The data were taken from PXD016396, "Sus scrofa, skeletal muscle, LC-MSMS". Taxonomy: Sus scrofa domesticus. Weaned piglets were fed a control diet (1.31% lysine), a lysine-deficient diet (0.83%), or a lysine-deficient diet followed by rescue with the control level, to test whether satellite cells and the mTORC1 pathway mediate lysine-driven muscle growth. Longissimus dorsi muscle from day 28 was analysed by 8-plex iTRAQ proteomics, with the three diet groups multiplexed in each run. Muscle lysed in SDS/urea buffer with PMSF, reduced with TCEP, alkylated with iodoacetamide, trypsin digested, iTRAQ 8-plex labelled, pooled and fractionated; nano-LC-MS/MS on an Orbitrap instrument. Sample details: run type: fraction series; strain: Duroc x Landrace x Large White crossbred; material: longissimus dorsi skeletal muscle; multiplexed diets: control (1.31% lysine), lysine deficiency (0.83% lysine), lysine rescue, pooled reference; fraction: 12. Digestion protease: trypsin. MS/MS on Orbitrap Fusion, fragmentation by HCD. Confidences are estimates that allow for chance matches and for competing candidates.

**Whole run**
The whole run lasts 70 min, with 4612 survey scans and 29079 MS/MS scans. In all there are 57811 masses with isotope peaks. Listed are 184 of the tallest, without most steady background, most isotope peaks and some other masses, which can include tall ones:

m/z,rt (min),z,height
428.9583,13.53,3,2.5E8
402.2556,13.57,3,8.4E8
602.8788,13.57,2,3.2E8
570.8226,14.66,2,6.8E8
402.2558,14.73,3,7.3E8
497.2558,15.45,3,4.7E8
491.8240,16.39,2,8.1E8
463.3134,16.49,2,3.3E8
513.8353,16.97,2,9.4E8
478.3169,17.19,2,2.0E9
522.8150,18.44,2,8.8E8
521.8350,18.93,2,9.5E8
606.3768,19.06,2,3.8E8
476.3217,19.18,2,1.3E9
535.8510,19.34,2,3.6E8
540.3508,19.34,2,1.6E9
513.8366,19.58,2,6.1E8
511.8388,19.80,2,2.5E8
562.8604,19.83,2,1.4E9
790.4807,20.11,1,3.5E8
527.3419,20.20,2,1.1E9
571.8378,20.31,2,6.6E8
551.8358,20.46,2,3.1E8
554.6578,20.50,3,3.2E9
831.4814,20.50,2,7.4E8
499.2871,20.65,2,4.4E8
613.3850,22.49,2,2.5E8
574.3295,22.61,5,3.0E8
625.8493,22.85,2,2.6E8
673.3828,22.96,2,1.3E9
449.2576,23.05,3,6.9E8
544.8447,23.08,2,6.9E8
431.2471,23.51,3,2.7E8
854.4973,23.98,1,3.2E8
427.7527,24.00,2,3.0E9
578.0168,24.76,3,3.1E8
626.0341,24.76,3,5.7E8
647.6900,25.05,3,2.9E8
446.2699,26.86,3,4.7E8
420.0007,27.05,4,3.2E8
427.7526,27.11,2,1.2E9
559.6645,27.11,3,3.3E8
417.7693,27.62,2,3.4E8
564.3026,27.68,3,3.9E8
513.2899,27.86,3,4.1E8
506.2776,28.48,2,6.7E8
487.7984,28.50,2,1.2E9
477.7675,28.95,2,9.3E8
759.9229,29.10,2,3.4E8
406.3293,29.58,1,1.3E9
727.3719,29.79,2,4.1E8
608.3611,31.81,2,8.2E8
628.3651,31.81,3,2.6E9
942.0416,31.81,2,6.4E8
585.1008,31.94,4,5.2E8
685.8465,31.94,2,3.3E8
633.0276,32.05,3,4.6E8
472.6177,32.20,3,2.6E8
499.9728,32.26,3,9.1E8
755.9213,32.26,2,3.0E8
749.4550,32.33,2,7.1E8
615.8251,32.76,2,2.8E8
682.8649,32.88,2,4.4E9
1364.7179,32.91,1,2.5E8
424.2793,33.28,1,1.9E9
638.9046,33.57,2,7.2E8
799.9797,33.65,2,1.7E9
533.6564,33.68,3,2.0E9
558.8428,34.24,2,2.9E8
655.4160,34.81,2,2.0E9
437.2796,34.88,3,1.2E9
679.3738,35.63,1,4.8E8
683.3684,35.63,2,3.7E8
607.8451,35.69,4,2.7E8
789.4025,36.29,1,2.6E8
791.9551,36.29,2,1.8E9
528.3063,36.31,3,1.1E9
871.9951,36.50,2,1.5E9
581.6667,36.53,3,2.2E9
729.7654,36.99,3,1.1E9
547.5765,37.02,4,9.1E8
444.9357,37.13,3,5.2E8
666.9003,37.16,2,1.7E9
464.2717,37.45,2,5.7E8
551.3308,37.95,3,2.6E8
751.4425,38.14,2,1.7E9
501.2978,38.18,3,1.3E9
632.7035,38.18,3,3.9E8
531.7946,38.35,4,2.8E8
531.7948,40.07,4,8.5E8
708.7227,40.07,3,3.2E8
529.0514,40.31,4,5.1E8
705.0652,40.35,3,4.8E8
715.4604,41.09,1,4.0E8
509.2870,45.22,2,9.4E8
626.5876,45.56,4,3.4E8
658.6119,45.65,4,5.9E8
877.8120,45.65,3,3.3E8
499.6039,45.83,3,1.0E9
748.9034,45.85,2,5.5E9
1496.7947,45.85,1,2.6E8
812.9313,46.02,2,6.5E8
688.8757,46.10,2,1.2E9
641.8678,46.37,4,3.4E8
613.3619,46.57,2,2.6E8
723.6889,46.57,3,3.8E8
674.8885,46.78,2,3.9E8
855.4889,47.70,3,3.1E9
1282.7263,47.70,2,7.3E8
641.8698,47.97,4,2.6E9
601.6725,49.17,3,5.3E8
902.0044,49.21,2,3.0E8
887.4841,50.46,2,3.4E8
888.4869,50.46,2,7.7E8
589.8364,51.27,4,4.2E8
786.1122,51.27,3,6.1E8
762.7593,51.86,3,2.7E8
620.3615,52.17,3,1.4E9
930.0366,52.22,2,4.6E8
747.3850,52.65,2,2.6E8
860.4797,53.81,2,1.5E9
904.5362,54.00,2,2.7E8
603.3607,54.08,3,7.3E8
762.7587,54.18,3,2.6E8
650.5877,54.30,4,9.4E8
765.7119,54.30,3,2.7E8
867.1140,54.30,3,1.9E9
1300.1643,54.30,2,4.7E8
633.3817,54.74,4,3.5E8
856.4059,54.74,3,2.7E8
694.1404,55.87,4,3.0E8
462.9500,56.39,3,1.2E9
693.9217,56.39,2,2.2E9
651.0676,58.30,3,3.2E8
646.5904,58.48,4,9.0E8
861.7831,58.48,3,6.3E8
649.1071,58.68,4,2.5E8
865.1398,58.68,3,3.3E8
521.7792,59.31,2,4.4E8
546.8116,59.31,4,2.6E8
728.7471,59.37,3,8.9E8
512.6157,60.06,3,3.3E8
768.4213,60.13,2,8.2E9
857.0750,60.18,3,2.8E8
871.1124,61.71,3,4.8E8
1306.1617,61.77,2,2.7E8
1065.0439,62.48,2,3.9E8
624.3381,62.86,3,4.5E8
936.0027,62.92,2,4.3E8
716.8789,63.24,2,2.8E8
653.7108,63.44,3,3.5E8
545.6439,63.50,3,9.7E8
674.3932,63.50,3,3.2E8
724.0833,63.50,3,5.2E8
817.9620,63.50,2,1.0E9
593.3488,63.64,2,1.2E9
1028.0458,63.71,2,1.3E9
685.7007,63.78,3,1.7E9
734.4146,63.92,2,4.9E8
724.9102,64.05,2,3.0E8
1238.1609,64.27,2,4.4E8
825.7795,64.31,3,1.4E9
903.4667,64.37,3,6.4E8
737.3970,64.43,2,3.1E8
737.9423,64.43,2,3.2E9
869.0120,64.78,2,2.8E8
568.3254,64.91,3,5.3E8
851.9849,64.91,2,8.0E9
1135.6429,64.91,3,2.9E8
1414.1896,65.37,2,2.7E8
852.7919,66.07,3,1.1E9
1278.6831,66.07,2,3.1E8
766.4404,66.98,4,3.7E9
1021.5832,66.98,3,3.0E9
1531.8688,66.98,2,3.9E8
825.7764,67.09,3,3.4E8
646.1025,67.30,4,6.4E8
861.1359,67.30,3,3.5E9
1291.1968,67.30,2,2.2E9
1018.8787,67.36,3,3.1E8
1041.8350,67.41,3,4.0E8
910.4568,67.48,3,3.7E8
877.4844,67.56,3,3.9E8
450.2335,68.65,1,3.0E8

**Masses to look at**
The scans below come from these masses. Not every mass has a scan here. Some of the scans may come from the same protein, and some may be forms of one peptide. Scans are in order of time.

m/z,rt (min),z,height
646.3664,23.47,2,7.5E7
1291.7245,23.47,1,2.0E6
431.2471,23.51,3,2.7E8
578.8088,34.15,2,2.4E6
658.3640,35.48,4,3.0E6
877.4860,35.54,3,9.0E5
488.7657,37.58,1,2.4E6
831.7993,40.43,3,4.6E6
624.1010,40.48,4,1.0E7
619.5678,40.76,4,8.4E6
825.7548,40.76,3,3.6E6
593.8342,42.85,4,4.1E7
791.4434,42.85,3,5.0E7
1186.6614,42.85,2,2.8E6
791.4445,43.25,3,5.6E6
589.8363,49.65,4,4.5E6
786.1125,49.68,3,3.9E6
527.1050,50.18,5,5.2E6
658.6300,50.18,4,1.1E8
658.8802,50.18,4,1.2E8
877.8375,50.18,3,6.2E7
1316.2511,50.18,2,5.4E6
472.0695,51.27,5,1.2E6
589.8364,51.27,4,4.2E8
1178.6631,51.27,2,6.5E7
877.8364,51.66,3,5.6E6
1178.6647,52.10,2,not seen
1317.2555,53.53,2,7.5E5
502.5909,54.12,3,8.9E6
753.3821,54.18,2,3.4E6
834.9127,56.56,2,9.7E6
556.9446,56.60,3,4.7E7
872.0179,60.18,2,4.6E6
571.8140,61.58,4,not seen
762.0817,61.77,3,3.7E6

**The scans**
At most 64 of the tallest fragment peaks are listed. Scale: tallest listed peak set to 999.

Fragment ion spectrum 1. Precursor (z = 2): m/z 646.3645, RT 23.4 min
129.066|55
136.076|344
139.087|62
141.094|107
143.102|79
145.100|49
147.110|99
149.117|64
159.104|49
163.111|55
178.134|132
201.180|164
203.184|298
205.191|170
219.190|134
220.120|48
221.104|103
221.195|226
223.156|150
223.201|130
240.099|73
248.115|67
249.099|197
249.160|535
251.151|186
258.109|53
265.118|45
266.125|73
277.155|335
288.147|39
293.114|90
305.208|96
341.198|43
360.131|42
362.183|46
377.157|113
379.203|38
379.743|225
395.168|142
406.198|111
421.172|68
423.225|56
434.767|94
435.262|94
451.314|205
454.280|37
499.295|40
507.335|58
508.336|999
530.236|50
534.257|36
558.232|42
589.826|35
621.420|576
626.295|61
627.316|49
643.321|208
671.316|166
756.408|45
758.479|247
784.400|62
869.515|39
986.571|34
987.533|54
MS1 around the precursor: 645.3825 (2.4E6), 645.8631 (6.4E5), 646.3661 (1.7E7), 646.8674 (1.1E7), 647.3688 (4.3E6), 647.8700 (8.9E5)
Hits:
#1 LYEQHLGK[iTRAQ8plex]: near certain, 99%
Fragment assignments: 136.076 is imm(Y); 223.156 is int. HL-CO; 240.099 is int. EQ-H2O; 249.160 is a2; 251.151 is int. HL; 258.109 is int. EQ; 265.118 is int. YE-CO; 266.125 is int. QH; 277.155 is b2; 293.114 is int. YE; 377.157 is int. EQH-H2O; 379.743 is y4²⁺; 395.168 is int. EQH; 406.198 is b3; 421.172 is int. YEQ; 435.262 is y5-NH3²⁺; 451.314 is y1; 499.295 is y6-H2O²⁺; 508.336 is y2; 534.257 is b4; 558.232 is int. YEQH; 589.826 is y7²⁺; 621.420 is y3; 643.321 is a5; 671.316 is b5; 758.479 is y4; 784.400 is b6; 869.515 is y5-NH3

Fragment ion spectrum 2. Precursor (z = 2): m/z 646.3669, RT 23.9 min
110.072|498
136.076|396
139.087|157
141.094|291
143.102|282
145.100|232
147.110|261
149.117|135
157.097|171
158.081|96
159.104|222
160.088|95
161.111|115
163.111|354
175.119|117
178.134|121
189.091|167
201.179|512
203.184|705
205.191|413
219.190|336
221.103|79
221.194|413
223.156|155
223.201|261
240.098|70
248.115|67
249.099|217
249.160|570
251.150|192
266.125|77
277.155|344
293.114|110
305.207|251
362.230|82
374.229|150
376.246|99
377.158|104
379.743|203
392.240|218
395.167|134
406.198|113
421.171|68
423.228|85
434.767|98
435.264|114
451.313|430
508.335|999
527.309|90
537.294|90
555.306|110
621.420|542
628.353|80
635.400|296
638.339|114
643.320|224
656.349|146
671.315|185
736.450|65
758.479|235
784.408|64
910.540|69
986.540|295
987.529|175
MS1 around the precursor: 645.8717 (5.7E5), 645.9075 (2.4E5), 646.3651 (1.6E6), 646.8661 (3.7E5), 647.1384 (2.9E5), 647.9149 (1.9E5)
Same precursor as scan 1 and at about the same time. Recurring here: that scan's b3, b5, b6, y1, y2, y3, y4 and y4²⁺.
Hits:
#1 LYEQHLGK[iTRAQ8plex]: near certain, 99%
Fragment assignments: 110.072 is imm(H); 136.076 is imm(Y); 249.160 is a2; 277.155 is b2; 377.158 is int. EQH-H2O; 379.743 is y4²⁺; 395.167 is int. EQH; 406.198 is b3; 421.171 is int. YEQ; 435.264 is y5-NH3²⁺; 451.313 is y1; 508.335 is y2; 621.420 is y3; 643.320 is a5; 671.315 is b5; 758.479 is y4; 784.408 is b6

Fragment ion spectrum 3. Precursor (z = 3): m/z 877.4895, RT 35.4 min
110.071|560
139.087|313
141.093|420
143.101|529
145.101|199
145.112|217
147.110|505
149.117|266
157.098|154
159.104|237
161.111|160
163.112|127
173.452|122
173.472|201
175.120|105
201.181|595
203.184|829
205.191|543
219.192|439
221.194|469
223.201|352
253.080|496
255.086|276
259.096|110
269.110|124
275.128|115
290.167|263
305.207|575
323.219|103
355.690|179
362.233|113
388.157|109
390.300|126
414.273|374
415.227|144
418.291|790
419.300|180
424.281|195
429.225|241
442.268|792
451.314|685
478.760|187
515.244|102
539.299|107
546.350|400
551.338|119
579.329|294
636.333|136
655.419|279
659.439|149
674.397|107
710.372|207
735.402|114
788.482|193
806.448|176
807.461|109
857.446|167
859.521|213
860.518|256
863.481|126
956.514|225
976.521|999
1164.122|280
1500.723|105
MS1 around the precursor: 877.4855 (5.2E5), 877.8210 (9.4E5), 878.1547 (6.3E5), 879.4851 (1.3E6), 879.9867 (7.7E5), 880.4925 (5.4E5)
Hits:
#1 [iTRAQ8plex]-HHMFVLEQEEYK[iTRAQ8plex]K[iTRAQ8plex]: near certain, 98%
Fragment assignments: 110.071 is imm(H); 290.167 is b2²⁺; 355.690 is b3²⁺; 414.273 is a1; 429.225 is b4²⁺; 442.268 is b1; 451.314 is y1; 478.760 is b5²⁺; 515.244 is int. HMFV; 551.338 is a2; 579.329 is b2; 710.372 is b3; 857.446 is b4; 956.514 is b5

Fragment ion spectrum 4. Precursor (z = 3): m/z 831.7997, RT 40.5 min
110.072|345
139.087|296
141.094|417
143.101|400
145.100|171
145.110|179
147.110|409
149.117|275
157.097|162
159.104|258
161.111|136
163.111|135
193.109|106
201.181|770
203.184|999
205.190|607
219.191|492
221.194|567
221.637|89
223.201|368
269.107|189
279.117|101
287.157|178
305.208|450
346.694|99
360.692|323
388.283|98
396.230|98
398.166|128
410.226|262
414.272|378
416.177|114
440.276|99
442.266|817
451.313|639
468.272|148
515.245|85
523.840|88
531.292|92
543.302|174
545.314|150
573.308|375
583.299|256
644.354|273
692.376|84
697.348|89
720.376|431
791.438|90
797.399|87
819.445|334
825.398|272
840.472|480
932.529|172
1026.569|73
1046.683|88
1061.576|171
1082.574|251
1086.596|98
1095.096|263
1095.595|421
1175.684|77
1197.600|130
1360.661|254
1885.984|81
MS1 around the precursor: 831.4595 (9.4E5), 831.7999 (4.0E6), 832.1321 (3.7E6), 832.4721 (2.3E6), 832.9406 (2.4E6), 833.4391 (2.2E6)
Compared with scan 3, this peptide measures about 137.07 Da lighter. Recurring here: scan 3's b1 and y1. Shifted by that mass, divided by the ion's charge: that scan's b2²⁺ to 221.637 (b1²⁺ here), b3 to 573.308 (b2 here), b3²⁺ to 287.157 (b2²⁺ here), b4 to 720.376 (b3 here), b4²⁺ to 360.692 (b3²⁺ here).
Hits:
#1 [iTRAQ8plex]-HMFVLEQEEYK[iTRAQ8plex]K[iTRAQ8plex]: near certain, 99%
Fragment assignments: 110.072 is imm(H); 221.637 is b1²⁺; 287.157 is b2²⁺; 360.692 is b3²⁺; 410.226 is b4²⁺; 414.272 is a1; 442.266 is b1; 451.313 is y1; 523.840 is y3²⁺; 531.292 is b6²⁺; 545.314 is a2; 573.308 is b2; 692.376 is a3; 720.376 is b3; 819.445 is b4; 932.529 is b5; 1026.569 is y11²⁺; 1046.683 is y3; 1061.576 is b6

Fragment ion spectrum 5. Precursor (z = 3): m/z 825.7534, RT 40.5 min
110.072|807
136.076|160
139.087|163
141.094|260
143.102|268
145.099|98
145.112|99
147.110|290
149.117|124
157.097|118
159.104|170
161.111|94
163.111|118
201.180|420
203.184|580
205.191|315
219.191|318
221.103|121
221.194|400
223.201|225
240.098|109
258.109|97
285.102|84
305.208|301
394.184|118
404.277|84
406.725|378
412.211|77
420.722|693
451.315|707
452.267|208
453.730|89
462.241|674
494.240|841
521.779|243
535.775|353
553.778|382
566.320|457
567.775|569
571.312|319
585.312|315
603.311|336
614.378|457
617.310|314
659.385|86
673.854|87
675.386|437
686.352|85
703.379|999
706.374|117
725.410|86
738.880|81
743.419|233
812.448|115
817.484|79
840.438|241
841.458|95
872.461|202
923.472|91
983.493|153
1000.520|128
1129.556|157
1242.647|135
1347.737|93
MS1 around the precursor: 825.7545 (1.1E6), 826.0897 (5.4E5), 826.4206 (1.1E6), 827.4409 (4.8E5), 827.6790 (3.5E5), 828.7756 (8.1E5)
Hits:
#1 [iTRAQ8plex]-FNHHM[Oxidation]FVLEQEEYK[iTRAQ8plex]: near certain, 99%
Fragment assignments: 110.072 is imm(H); 136.076 is imm(Y); 240.098 is int. EQ-H2O; 258.109 is int. EQ; 285.102 is int. HM[Oxidation]; 412.211 is b4-NH3²⁺; 420.722 is b4²⁺; 451.315 is y1; 494.240 is b5²⁺; 566.320 is b2; 567.775 is b6²⁺; 614.378 is y2; 617.310 is b7²⁺; 673.854 is b8²⁺; 675.386 is a3; 686.352 is b3-NH3; 703.379 is b3; 725.410 is y3-H2O; 743.419 is y3; 812.448 is a4; 840.438 is b4; 872.461 is y4; 923.472 is b5-CH4SO; 983.493 is y5-NH3; 1000.520 is y5; 1129.556 is y6; 1242.647 is y7

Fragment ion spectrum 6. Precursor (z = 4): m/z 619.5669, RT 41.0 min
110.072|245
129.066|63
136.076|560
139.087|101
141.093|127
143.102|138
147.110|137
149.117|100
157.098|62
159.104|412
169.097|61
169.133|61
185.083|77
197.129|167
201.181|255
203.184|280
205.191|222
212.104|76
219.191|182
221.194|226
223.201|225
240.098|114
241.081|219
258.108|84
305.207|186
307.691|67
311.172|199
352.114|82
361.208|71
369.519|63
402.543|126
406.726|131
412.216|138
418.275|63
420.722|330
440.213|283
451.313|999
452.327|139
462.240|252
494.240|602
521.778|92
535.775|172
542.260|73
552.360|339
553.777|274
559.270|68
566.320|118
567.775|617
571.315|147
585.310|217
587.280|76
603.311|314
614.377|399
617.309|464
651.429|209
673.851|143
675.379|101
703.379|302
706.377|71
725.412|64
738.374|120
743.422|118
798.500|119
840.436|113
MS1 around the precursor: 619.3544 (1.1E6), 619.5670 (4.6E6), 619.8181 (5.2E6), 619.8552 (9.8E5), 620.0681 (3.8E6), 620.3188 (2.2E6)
Same neutral mass as scan 5, in a different charge state and at about the same time. The peaks in common include that scan's b4²⁺, b5²⁺, b6²⁺, b7²⁺, b8²⁺, y1, y2 and y3.
Hits:
#1 [iTRAQ8plex]-FNHHM[Oxidation]FVLEQEEYK[iTRAQ8plex]: near certain, 99%
Fragment assignments: 110.072 is imm(H); 136.076 is imm(Y); 240.098 is int. EQ-H2O; 258.108 is int. EQ; 307.691 is y2²⁺; 420.722 is b4²⁺; 451.313 is y1; 494.240 is b5²⁺; 566.320 is b2; 567.775 is b6²⁺; 614.377 is y2; 617.309 is b7²⁺; 673.851 is b8²⁺; 675.379 is a3; 703.379 is b3; 725.412 is y3-H2O; 738.374 is b9²⁺; 743.422 is y3; 840.436 is b4

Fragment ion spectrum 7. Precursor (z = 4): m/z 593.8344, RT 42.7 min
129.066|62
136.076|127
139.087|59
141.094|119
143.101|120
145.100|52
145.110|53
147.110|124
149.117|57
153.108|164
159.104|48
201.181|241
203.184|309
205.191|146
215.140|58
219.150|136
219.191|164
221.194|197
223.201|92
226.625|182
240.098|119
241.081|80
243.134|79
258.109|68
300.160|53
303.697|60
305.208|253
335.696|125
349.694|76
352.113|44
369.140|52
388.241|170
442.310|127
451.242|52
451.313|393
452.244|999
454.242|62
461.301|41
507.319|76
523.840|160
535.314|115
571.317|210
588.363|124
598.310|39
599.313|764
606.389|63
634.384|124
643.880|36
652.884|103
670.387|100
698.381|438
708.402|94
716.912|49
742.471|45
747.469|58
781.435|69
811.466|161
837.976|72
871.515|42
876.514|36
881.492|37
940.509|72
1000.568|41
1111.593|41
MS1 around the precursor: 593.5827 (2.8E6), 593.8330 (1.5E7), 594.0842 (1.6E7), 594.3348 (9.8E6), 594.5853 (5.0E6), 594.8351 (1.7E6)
Against scan 4, this peptide measures about 121.07 Da lighter. Shared peaks include that scan's y1 and y3²⁺. Shifted by that mass: scan 4's b2 to 452.244 (b1 here), b3 to 599.313 (b2 here), b4 to 698.381 (b3 here), b5 to 811.466 (b4 here), b6 to 940.509 (b5 here).
Hits:
#1 [iTRAQ8plex]-M[Oxidation]FVLEQEEYK[iTRAQ8plex]K[iTRAQ8plex]: near certain, 99%
Fragment assignments: 136.076 is imm(Y); 215.140 is int. LE-CO; 240.098 is int. EQ-H2O; 243.134 is int. LE; 258.109 is int. EQ; 442.310 is y2²⁺; 451.313 is y1; 452.244 is b1; 523.840 is y3²⁺; 535.314 is b2-CH4SO; 571.317 is a2; 588.363 is y4²⁺; 599.313 is b2; 634.384 is b3-CH4SO; 643.880 is y5-H2O²⁺; 652.884 is y5²⁺; 670.387 is a3; 698.381 is b3; 708.402 is y6-NH3²⁺; 716.912 is y6²⁺; 747.469 is b4-CH4SO; 781.435 is y7²⁺; 811.466 is b4; 837.976 is y8²⁺; 876.514 is b5-CH4SO; 940.509 is b5

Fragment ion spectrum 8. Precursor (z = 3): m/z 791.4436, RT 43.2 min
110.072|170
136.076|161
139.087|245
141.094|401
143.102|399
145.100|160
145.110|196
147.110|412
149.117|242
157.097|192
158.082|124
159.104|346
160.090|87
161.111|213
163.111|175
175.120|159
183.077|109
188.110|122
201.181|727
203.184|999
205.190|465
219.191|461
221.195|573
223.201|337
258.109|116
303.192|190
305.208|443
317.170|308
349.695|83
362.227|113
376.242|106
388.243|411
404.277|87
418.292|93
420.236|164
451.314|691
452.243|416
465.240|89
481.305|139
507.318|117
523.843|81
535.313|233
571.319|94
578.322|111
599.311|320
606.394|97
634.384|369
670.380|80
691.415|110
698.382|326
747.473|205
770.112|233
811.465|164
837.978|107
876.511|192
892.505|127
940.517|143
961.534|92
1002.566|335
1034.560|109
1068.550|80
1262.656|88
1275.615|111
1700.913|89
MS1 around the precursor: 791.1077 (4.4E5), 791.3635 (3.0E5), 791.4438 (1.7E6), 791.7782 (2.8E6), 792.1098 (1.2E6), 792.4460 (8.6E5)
Same neutral mass as scan 7, at another charge and at about the same time. Shared peaks include that scan's b1, b2, b3, b4, b5, y1, y3²⁺ and y8²⁺.
Hits:
#1 [iTRAQ8plex]-M[Oxidation]FVLEQEEYK[iTRAQ8plex]K[iTRAQ8plex]: near certain, 99%
Fragment assignments: 136.076 is imm(Y); 451.314 is y1; 452.243 is b1; 523.843 is y3²⁺; 535.313 is b2-CH4SO; 571.319 is a2; 599.311 is b2; 634.384 is b3-CH4SO; 670.380 is a3; 698.382 is b3; 770.112 is parent-CH4SO³⁺; 811.465 is b4; 837.978 is y8²⁺; 876.511 is b5-CH4SO; 940.517 is b5; 1068.550 is b6; 1262.656 is b8-CH4SO

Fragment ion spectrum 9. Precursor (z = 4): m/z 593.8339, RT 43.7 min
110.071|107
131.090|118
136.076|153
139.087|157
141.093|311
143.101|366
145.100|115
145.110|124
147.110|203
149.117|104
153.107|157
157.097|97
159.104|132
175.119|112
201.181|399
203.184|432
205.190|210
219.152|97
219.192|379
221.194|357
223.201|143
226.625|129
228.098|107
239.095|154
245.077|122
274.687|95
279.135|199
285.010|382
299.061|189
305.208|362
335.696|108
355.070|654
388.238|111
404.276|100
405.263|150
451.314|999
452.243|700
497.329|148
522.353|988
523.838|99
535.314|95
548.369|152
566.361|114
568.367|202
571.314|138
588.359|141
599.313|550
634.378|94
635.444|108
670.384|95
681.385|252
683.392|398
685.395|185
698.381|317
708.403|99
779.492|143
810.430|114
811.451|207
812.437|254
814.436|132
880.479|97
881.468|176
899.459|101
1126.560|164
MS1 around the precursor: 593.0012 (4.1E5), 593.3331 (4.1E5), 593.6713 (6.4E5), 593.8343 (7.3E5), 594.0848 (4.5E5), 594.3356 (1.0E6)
The same precursor as scan 7. The peaks in common include scan 7's b1, b2, b3, b4, y1, y3²⁺ and y4²⁺.
Hits:
#1 [iTRAQ8plex]-M[Oxidation]FVLEQEEYK[iTRAQ8plex]K[iTRAQ8plex]: near certain, 99%
Fragment assignments: 136.076 is imm(Y); 305.208 is cleaved tag; 451.314 is y1; 452.243 is b1; 523.838 is y3²⁺; 535.314 is b2-CH4SO; 571.314 is a2; 588.359 is y4²⁺; 599.313 is b2; 634.378 is b3-CH4SO; 670.384 is a3; 698.381 is b3; 708.403 is y6-NH3²⁺; 811.451 is b4

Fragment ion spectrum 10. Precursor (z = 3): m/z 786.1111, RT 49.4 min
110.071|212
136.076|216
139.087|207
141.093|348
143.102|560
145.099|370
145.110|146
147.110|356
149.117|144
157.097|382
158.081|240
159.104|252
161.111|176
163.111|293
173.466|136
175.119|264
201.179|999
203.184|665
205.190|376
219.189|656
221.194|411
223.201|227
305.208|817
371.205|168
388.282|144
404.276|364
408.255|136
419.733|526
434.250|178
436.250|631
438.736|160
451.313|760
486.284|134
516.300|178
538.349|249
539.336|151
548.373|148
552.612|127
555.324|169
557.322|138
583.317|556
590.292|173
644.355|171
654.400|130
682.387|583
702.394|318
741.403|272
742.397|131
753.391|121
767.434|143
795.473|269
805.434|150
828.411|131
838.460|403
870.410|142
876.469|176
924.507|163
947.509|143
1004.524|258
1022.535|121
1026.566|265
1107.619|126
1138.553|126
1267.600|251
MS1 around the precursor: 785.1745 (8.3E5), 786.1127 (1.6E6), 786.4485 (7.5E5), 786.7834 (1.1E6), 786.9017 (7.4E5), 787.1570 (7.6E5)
Relative to scan 9, the neutral mass is about 16.00 Da lighter. Shared peaks include that scan's y1. Shifted by that mass: that scan's b1 to 436.250, b2 to 583.317, b3 to 682.387, b4 to 795.473.
Hits:
#1 [iTRAQ8plex]-MFVLEQEEYK[iTRAQ8plex]K[iTRAQ8plex]: near certain, 99%
Fragment assignments: 136.076 is imm(Y); 305.208 is cleaved tag; 408.255 is a1; 436.250 is b1; 451.313 is y1; 555.324 is a2; 583.317 is b2; 654.400 is a3; 682.387 is b3; 795.473 is b4; 924.507 is b5

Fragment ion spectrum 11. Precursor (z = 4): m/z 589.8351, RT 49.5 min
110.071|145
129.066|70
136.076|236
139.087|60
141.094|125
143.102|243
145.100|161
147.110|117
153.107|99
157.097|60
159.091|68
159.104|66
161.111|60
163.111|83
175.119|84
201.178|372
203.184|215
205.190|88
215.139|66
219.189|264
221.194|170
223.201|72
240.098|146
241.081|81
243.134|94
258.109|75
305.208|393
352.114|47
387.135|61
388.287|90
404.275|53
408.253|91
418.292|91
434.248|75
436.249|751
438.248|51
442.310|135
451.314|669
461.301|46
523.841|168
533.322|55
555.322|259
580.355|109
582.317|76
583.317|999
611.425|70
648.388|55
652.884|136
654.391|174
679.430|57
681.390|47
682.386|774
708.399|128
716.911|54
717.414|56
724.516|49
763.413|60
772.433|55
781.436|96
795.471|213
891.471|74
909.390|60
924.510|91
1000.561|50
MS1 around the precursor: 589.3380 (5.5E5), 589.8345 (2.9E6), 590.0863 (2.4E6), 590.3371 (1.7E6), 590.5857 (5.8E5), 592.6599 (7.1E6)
Same neutral mass as scan 10, at another charge and at about the same time. The peaks in common include that scan's b1, b2, b3, b4, b5 and y1.
Hits:
#1 [iTRAQ8plex]-MFVLEQEEYK[iTRAQ8plex]K[iTRAQ8plex]: near certain, 99%
Fragment assignments: 136.076 is imm(Y); 215.139 is int. LE-CO; 240.098 is int. EQ-H2O; 243.134 is int. LE; 258.109 is int. EQ; 408.253 is a1; 436.249 is b1; 442.310 is y2²⁺; 451.314 is y1; 523.841 is y3²⁺; 555.322 is a2; 583.317 is b2; 652.884 is y5²⁺; 654.391 is a3; 682.386 is b3; 708.399 is y6-NH3²⁺; 716.911 is y6²⁺; 717.414 is y6²⁺ iso1; 772.433 is y7-H2O²⁺; 781.436 is y7²⁺; 795.471 is b4; 924.510 is b5

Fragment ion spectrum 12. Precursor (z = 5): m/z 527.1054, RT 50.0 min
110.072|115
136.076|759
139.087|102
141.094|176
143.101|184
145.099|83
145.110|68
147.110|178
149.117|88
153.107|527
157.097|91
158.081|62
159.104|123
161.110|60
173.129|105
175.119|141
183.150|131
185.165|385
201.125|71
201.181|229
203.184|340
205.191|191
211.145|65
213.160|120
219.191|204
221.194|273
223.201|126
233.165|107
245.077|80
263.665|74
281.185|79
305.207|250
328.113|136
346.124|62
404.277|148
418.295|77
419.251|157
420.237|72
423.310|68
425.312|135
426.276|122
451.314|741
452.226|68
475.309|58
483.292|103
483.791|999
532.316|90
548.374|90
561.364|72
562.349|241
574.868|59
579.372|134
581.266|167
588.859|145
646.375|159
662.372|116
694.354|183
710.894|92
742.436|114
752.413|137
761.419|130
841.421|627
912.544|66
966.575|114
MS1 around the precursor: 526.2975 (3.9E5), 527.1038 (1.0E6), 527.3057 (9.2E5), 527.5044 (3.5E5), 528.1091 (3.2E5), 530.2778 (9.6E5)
Hits:
#1 [iTRAQ8plex]-NK[iTRAQ8plex]DPLN[Deamidated]ETVVGLYQK[iTRAQ8plex]: near certain, 98%
Fragment assignments: 136.076 is imm(Y); 305.207 is cleaved tag; 328.113 is int. N[Deamidated]ET-H2O; 346.124 is int. N[Deamidated]ET; 419.251 is b1; 426.276 is b2²⁺; 451.314 is y1; 483.791 is b3²⁺; 532.316 is b4²⁺; 561.364 is y2-H2O; 562.349 is y2-NH3; 579.372 is y2; 588.859 is b5²⁺; 646.375 is b6²⁺; 662.372 is y9-NH3²⁺; 710.894 is b7²⁺; 742.436 is y3; 752.413 is b8-H2O²⁺; 761.419 is b8²⁺; 912.544 is y5; 966.575 is b3

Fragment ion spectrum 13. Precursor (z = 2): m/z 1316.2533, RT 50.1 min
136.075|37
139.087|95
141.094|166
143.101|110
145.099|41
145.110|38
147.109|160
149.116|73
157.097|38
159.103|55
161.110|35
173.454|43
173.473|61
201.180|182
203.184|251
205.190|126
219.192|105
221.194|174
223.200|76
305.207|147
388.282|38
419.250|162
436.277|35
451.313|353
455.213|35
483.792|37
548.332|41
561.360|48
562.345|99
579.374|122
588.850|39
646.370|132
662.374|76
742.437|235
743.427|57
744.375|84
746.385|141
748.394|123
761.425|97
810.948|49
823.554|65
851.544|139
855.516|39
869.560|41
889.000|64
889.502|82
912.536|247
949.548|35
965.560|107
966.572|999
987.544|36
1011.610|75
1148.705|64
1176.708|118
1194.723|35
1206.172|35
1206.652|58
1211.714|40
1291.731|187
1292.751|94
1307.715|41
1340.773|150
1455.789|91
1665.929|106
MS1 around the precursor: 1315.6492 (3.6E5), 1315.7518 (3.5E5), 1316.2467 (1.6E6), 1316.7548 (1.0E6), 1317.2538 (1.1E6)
Same neutral mass as scan 12, at another charge and at about the same time. Recurring here: scan 12's b1, b3, b8²⁺, y1, y2, y3 and y5.
Hits:
#1 [iTRAQ8plex]-NK[iTRAQ8plex]DPLN[Deamidated]ETVVGLYQK[iTRAQ8plex]: near certain, 99%
Fragment assignments: 136.075 is imm(Y); 157.097 is int. VG; 305.207 is cleaved tag; 419.250 is b1; 451.313 is y1; 548.332 is int. K[iTRAQ8plex]D; 561.360 is y2-H2O; 562.345 is y2-NH3; 579.374 is y2; 662.374 is y9-NH3²⁺; 742.437 is y3; 761.425 is b8²⁺; 810.948 is b9²⁺; 823.554 is a2; 851.544 is b2; 855.516 is y4; 889.000 is b11²⁺; 889.502 is b11²⁺ iso1; 912.536 is y5; 949.548 is b3-NH3; 966.572 is b3; 1011.610 is y6; 1176.708 is b5; 1211.714 is y8; 1291.731 is b6; 1307.715 is parent-NH3²⁺; 1340.773 is y9; 1455.789 is y10; 1665.929 is y12

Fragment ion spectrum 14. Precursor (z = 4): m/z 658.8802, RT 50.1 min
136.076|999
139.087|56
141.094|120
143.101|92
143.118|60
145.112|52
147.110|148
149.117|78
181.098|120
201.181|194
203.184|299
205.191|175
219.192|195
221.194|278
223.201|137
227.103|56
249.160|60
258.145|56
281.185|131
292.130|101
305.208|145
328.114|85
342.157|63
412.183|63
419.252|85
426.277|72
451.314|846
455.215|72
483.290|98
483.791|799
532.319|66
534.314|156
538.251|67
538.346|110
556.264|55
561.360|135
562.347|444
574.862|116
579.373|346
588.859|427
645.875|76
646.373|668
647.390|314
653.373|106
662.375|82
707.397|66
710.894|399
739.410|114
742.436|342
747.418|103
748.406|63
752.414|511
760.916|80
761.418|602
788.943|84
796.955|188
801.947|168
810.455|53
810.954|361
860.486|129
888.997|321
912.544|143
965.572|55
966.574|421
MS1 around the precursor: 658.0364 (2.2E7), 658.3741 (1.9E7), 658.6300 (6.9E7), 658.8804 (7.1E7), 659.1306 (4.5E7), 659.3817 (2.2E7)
Hits:
#1 [iTRAQ8plex]-NK[iTRAQ8plex]DPLN[Deamidated]ETVVGLYQK[iTRAQ8plex] at M+1: very likely, 90%
Fragment assignments: 136.076 is imm(Y); 292.130 is int. YQ; 419.252 is b1; 426.277 is b2²⁺; 451.314 is y1; 483.791 is b3²⁺; 532.319 is b4²⁺; 561.360 is y2-H2O; 562.347 is y2-NH3; 579.373 is y2; 588.859 is b5²⁺; 646.373 is b6²⁺; 662.375 is y9-NH3²⁺; 710.894 is b7²⁺; 742.436 is y3; 752.414 is b8-H2O²⁺; 761.418 is b8²⁺; 801.947 is b9-H2O²⁺; 810.954 is b9²⁺; 860.486 is b10²⁺; 888.997 is b11²⁺; 912.544 is y5; 966.574 is b3

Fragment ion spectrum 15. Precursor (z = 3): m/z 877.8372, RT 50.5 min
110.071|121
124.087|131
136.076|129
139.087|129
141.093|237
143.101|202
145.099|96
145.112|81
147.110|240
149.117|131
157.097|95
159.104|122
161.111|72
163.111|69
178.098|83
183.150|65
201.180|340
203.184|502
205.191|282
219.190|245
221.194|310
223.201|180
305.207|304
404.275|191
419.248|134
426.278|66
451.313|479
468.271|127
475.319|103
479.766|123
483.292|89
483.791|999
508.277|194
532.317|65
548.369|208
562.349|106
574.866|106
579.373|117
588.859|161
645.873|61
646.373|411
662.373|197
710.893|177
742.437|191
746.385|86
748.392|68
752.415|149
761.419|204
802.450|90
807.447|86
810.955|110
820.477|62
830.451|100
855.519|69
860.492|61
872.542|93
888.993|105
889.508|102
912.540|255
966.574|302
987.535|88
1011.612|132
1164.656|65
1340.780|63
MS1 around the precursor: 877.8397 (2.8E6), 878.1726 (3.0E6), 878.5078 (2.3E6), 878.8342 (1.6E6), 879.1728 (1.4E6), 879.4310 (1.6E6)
The same neutral mass as scan 12, at another charge. Shared peaks include that scan's b5²⁺, b6²⁺, b7²⁺, b8²⁺, y1, y2, y3 and y5.
Hits:
#1 [iTRAQ8plex]-NK[iTRAQ8plex]DPLN[Deamidated]ETVVGLYQK[iTRAQ8plex]: near certain, 99%
Fragment assignments: 136.076 is imm(Y); 157.097 is int. VG; 419.248 is b1; 426.278 is b2²⁺; 451.313 is y1; 483.791 is b3²⁺; 532.317 is b4²⁺; 562.349 is y2-NH3; 579.373 is y2; 588.859 is b5²⁺; 646.373 is b6²⁺; 662.373 is y9-NH3²⁺; 710.893 is b7²⁺; 742.437 is y3; 752.415 is b8-H2O²⁺; 761.419 is b8²⁺; 802.450 is b9-NH3²⁺; 810.955 is b9²⁺; 855.519 is y4; 860.492 is b10²⁺; 888.993 is b11²⁺; 912.540 is y5; 966.574 is b3; 1011.612 is y6; 1340.780 is y9

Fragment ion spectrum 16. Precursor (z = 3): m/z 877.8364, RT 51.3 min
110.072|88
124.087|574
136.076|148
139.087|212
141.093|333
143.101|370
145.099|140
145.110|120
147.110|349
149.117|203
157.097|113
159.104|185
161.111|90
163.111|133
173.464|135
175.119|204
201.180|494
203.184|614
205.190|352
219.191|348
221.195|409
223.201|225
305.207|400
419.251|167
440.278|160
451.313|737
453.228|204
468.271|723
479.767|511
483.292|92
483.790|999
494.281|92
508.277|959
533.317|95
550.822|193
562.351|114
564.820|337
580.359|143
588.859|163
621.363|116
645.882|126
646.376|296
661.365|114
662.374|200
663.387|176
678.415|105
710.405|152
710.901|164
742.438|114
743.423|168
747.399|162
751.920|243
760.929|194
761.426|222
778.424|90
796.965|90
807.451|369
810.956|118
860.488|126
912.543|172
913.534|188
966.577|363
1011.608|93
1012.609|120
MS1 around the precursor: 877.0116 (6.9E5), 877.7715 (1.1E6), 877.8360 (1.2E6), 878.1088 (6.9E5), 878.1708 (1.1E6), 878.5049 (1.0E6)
The same precursor as scan 15. Recurring here: that scan's b7²⁺, b8²⁺, b9²⁺, b10²⁺, y1, y3, y5 and y6.
Hits:
#1 [iTRAQ8plex]-NK[iTRAQ8plex]DPLN[Deamidated]ETVVGLYQK[iTRAQ8plex]: toss-up, 55%
#2 [iTRAQ8plex]-NK[iTRAQ8plex]DPLNETVVGLYQ[Deamidated]K[iTRAQ8plex]: long shot, 30%
Fragment assignments for the first candidate: 136.076 is imm(Y); 419.251 is b1; 451.313 is y1; 483.790 is b3²⁺; 562.351 is y2-NH3; 580.359 is b5-NH3²⁺; 588.859 is b5²⁺; 646.376 is b6²⁺; 662.374 is y9-NH3²⁺; 710.901 is b7²⁺; 742.438 is y3; 761.426 is b8²⁺; 810.956 is b9²⁺; 860.488 is b10²⁺; 912.543 is y5; 966.577 is b3; 1011.608 is y6

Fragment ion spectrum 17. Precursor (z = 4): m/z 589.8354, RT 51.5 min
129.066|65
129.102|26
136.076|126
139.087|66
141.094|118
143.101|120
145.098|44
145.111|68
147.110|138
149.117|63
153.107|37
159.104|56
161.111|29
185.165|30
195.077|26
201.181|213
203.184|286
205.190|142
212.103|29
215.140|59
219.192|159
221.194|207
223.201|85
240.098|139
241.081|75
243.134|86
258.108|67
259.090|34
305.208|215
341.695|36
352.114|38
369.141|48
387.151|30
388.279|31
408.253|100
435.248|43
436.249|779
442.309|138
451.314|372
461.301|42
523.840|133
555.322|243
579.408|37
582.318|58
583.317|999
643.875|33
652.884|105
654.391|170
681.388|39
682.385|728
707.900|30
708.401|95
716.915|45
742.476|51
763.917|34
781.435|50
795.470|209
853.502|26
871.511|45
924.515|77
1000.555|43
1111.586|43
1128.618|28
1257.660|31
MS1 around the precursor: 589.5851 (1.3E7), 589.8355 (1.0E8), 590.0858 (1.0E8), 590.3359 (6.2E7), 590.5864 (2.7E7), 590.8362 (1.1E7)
The same neutral mass as scan 10, at another charge, but 2 min later. Recurring here: that scan's b1, b2, b3, b4, b5 and y1.
Hits:
#1 [iTRAQ8plex]-MFVLEQEEYK[iTRAQ8plex]K[iTRAQ8plex]: near certain, 99%
Fragment assignments: 136.076 is imm(Y); 240.098 is int. EQ-H2O; 241.081 is int. EE-H2O; 243.134 is int. LE; 258.108 is int. EQ; 259.090 is int. EE; 387.151 is int. EQE; 408.253 is a1; 436.249 is b1; 442.309 is y2²⁺; 451.314 is y1; 523.840 is y3²⁺; 555.322 is a2; 583.317 is b2; 643.875 is y5-H2O²⁺; 652.884 is y5²⁺; 654.391 is a3; 682.385 is b3; 707.900 is y6-H2O²⁺; 708.401 is y6-NH3²⁺; 716.915 is y6²⁺; 781.435 is y7²⁺; 795.470 is b4; 924.515 is b5

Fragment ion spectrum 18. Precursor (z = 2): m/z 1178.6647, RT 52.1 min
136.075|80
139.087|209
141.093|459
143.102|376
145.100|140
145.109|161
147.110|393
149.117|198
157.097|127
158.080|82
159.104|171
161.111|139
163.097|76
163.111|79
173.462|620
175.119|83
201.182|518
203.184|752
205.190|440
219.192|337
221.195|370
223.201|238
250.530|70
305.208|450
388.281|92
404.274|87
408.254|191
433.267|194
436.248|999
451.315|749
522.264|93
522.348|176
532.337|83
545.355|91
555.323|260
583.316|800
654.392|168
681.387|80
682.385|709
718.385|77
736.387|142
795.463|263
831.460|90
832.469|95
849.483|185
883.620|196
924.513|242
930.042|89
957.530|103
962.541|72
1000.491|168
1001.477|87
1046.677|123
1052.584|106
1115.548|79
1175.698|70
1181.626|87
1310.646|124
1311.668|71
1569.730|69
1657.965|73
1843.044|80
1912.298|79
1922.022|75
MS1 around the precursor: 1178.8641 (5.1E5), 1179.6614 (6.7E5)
The same neutral mass as scan 17, at another charge. Shared peaks include that scan's b1, b2, b3, b4, b5 and y1.
Hits:
#1 [iTRAQ8plex]-MFVLEQEEYK[iTRAQ8plex]K[iTRAQ8plex]: near certain, 99%
Fragment assignments: 136.075 is imm(Y); 408.254 is a1; 436.248 is b1; 451.315 is y1; 555.323 is a2; 583.316 is b2; 654.392 is a3; 682.385 is b3; 795.463 is b4; 883.620 is y2; 924.513 is b5; 1046.677 is y3; 1052.584 is b6; 1175.698 is y4; 1181.626 is b7; 1310.646 is b8

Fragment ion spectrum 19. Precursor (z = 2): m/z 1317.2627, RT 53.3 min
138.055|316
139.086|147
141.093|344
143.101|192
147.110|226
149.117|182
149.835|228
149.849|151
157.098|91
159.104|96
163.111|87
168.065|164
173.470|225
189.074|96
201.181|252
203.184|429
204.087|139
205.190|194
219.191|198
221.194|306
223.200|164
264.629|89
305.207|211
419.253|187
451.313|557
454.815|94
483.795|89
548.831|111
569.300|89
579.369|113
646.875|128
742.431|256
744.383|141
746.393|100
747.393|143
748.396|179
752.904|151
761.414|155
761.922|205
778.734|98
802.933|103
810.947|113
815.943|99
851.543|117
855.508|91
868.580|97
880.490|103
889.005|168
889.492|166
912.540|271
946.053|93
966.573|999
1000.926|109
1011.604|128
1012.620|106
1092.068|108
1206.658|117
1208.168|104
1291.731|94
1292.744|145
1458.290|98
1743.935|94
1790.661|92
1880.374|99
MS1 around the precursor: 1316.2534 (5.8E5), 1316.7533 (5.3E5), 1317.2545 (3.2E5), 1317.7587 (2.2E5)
Hits:
#1 [iTRAQ8plex]-NK[iTRAQ8plex]DPLN[Deamidated]ETVVGLYQK[iTRAQ8plex] at M+2: very likely, 90%
Fragment assignments: 305.207 is cleaved tag; 419.253 is b1; 451.313 is y1; 579.369 is y2; 742.431 is y3; 752.904 is b8-NH3²⁺; 761.414 is b8²⁺; 761.922 is b8²⁺ iso1; 810.947 is b9²⁺; 851.543 is b2; 855.508 is y4; 912.540 is y5; 966.573 is b3; 1011.604 is y6; 1291.731 is b6; 1292.744 is b6 iso1

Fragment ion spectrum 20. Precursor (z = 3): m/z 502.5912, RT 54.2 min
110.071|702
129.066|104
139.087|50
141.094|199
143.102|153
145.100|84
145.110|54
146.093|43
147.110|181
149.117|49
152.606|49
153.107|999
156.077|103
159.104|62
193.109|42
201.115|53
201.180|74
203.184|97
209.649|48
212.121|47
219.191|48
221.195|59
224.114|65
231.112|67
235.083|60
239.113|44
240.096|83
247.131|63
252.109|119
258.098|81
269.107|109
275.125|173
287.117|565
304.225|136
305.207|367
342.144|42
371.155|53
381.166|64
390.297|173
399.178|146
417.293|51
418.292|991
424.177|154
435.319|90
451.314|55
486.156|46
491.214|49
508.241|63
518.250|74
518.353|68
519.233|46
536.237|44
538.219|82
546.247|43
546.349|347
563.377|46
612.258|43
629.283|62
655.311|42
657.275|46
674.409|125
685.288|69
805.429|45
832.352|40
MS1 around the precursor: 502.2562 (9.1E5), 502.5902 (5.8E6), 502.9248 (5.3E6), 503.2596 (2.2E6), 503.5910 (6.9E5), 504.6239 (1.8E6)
Hits:
#1 [iTRAQ8plex]-LQQFFNHHM: near certain, 99%
Fragment assignments: 110.071 is imm(H); 269.107 is y2-H2O; 287.117 is y2; 390.297 is a1; 399.178 is int. FNH; 418.292 is b1; 424.177 is y3; 518.353 is a2; 536.237 is y8-NH3²⁺; 538.219 is y4; 546.247 is int. FFNH; 546.349 is b2; 674.409 is b3; 685.288 is y5; 832.352 is y6

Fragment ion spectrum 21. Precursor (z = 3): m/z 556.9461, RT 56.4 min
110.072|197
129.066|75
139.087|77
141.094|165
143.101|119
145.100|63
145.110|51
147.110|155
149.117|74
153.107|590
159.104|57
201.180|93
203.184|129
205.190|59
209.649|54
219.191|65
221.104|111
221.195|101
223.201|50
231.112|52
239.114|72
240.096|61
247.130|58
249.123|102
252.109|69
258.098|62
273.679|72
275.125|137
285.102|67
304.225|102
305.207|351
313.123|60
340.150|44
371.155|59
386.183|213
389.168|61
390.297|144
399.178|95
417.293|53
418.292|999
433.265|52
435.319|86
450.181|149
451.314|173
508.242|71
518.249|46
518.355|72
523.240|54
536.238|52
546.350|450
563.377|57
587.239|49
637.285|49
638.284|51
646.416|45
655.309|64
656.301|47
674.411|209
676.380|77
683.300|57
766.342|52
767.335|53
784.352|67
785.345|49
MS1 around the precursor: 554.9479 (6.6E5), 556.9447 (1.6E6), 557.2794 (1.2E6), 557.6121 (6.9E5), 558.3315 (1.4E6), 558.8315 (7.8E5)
Against scan 20, the neutral mass is about 163.06 Da heavier. Shared peaks include scan 20's b1, b2 and b3. Shifted by that mass: that scan's y2 to 450.181 (y3 here), y3 to 587.239 (y4 here).
Hits:
#1 [iTRAQ8plex]-LQQFFNHHM[Oxidation]F: near certain, 98%
Fragment assignments: 110.072 is imm(H); 249.123 is y2-CH4SO; 313.123 is y2; 386.183 is y3-CH4SO; 389.168 is int. NHH; 390.297 is a1; 399.178 is int. FNH; 418.292 is b1; 450.181 is y3; 518.355 is a2; 523.240 is y4-CH4SO; 536.238 is int. FNHH; 546.350 is b2; 587.239 is y4; 637.285 is y5-CH4SO; 646.416 is a3; 674.411 is b3; 784.352 is y6-CH4SO

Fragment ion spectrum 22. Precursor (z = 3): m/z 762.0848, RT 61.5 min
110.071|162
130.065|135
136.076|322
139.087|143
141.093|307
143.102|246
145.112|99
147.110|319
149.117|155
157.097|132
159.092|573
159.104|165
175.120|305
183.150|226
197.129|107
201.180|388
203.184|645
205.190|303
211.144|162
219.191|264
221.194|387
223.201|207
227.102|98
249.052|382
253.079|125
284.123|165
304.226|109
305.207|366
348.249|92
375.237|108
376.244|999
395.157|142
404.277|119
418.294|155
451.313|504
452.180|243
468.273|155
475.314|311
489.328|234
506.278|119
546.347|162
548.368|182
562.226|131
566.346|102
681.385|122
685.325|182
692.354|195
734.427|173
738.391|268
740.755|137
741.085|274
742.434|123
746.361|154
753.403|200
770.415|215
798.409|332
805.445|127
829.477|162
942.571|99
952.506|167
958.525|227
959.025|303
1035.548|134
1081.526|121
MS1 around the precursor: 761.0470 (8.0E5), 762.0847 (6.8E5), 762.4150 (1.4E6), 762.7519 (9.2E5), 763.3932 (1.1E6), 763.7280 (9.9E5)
Hits:
#1 [iTRAQ8plex]-AVYDK[iTRAQ8plex]M[Oxidation]FLWMVTR: near certain, 99%
Fragment assignments: 136.076 is imm(Y); 159.092 is imm(W); 175.120 is y1; 348.249 is a1; 375.237 is y3; 376.244 is b1; 475.314 is b2; 506.278 is y4; 692.354 is y5; 740.755 is parent-CH4SO³⁺; 741.085 is parent-CH4SO³⁺ iso1; 753.403 is b4; 805.445 is y6; 952.506 is y7; 1035.548 is y8-CH4SO; 1081.526 is y8-H2O

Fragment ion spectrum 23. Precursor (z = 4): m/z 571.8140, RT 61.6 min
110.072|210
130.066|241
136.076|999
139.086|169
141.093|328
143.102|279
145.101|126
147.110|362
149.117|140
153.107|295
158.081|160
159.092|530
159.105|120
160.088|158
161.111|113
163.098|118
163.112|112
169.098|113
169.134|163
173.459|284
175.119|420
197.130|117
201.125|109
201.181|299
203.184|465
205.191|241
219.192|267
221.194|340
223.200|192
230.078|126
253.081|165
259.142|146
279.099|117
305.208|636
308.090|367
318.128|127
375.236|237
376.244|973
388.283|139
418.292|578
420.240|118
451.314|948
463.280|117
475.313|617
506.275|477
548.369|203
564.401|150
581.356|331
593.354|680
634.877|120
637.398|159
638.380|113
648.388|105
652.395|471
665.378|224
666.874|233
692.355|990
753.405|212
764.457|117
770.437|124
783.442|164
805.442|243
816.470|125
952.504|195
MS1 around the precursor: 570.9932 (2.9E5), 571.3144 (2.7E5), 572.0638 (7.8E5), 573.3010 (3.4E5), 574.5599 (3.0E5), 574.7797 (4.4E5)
Same neutral mass as scan 22, in a different charge state and at about the same time. Shared peaks include that scan's b2, b4, y1, y3, y4, y5, y6 and y7.
Hits:
#1 [iTRAQ8plex]-AVYDK[iTRAQ8plex]M[Oxidation]FLWMVTR: near certain, 99%
Fragment assignments: 136.076 is imm(Y); 159.092 is imm(W); 175.119 is y1; 259.142 is y2-NH3; 375.236 is y3; 376.244 is b1; 475.313 is b2; 506.275 is y4; 593.354 is b5²⁺; 638.380 is b3; 666.874 is b6²⁺; 692.355 is y5; 753.405 is b4; 805.442 is y6; 952.504 is y7

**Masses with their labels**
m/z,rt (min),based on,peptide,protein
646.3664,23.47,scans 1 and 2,LYEQHLGK[iTRAQ8plex],MYH1 (or a close relative)
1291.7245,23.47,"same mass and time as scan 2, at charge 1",LYEQHLGK[iTRAQ8plex],MYH1 (or a close relative)
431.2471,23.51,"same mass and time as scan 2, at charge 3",LYEQHLGK[iTRAQ8plex],MYH1 (or a close relative)
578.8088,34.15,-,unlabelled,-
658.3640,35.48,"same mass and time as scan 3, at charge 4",[iTRAQ8plex]-HHMFVLEQEEYK[iTRAQ8plex]K[iTRAQ8plex],MYH1 (or a close relative)
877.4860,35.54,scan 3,[iTRAQ8plex]-HHMFVLEQEEYK[iTRAQ8plex]K[iTRAQ8plex],MYH1 (or a close relative)
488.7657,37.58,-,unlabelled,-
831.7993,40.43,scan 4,[iTRAQ8plex]-HMFVLEQEEYK[iTRAQ8plex]K[iTRAQ8plex],MYH1 (or a close relative)
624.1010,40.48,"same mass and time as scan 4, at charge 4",[iTRAQ8plex]-HMFVLEQEEYK[iTRAQ8plex]K[iTRAQ8plex],MYH1 (or a close relative)
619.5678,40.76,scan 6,[iTRAQ8plex]-FNHHM[Oxidation]FVLEQEEYK[iTRAQ8plex],MYH1 (or a close relative)
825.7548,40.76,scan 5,[iTRAQ8plex]-FNHHM[Oxidation]FVLEQEEYK[iTRAQ8plex],MYH1 (or a close relative)
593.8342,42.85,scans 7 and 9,[iTRAQ8plex]-M[Oxidation]FVLEQEEYK[iTRAQ8plex]K[iTRAQ8plex],MYH1 (or a close relative)
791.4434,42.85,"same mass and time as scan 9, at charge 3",[iTRAQ8plex]-M[Oxidation]FVLEQEEYK[iTRAQ8plex]K[iTRAQ8plex],MYH1 (or a close relative)
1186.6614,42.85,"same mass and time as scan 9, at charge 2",[iTRAQ8plex]-M[Oxidation]FVLEQEEYK[iTRAQ8plex]K[iTRAQ8plex],MYH1 (or a close relative)
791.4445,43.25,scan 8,[iTRAQ8plex]-M[Oxidation]FVLEQEEYK[iTRAQ8plex]K[iTRAQ8plex],MYH1 (or a close relative)
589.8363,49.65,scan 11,[iTRAQ8plex]-MFVLEQEEYK[iTRAQ8plex]K[iTRAQ8plex],MYH1 (or a close relative)
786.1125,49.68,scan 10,[iTRAQ8plex]-MFVLEQEEYK[iTRAQ8plex]K[iTRAQ8plex],MYH1 (or a close relative)
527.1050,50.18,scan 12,[iTRAQ8plex]-NK[iTRAQ8plex]DPLN[Deamidated]ETVVGLYQK[iTRAQ8plex],MYH1 (or a close relative)
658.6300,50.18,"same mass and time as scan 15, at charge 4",[iTRAQ8plex]-NK[iTRAQ8plex]DPLN[Deamidated]ETVVGLYQK[iTRAQ8plex],MYH1 (or a close relative)
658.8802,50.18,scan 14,[iTRAQ8plex]-NK[iTRAQ8plex]DPLN[Deamidated]ETVVGLYQK[iTRAQ8plex] at M+1,MYH1 (or a close relative)
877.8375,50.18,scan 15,[iTRAQ8plex]-NK[iTRAQ8plex]DPLN[Deamidated]ETVVGLYQK[iTRAQ8plex],MYH1 (or a close relative)
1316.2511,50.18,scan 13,[iTRAQ8plex]-NK[iTRAQ8plex]DPLN[Deamidated]ETVVGLYQK[iTRAQ8plex],MYH1 (or a close relative)
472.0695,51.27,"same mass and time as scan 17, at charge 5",[iTRAQ8plex]-MFVLEQEEYK[iTRAQ8plex]K[iTRAQ8plex],MYH1 (or a close relative)
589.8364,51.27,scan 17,[iTRAQ8plex]-MFVLEQEEYK[iTRAQ8plex]K[iTRAQ8plex],MYH1 (or a close relative)
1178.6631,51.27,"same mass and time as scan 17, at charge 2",[iTRAQ8plex]-MFVLEQEEYK[iTRAQ8plex]K[iTRAQ8plex],MYH1 (or a close relative)
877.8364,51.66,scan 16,[iTRAQ8plex]-NK[iTRAQ8plex]DPLN[Deamidated]ETVVGLYQK[iTRAQ8plex] (site uncertain),MYH1 (or a close relative)
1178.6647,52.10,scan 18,[iTRAQ8plex]-MFVLEQEEYK[iTRAQ8plex]K[iTRAQ8plex],MYH1 (or a close relative)
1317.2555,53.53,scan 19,[iTRAQ8plex]-NK[iTRAQ8plex]DPLN[Deamidated]ETVVGLYQK[iTRAQ8plex] at M+2,MYH1 (or a close relative)
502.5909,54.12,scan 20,[iTRAQ8plex]-LQQFFNHHM,MYH1 (or a close relative)
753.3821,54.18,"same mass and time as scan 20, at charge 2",[iTRAQ8plex]-LQQFFNHHM,MYH1 (or a close relative)
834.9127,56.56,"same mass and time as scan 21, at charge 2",[iTRAQ8plex]-LQQFFNHHM[Oxidation]F,MYH1 (or a close relative)
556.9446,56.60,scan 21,[iTRAQ8plex]-LQQFFNHHM[Oxidation]F,MYH1 (or a close relative)
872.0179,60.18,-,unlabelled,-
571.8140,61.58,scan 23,[iTRAQ8plex]-AVYDK[iTRAQ8plex]M[Oxidation]FLWMVTR,MYH1 (or a close relative)
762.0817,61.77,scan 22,[iTRAQ8plex]-AVYDK[iTRAQ8plex]M[Oxidation]FLWMVTR,MYH1 (or a close relative)

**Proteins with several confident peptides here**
- Scans 1, 2, 3, 4, 5, 6, 7, 8, 9, 10, 11, 12, 13, 14, 15, 16, 17, 18, 19, 20, 21, 22 and 23: 9 peptides of Myosin-1 (MYH1, Q9TV61). These scans cover residues 433-445, 488-506, 555-562 and 600-614 of its 1939 residues. Each could also come from a close relative.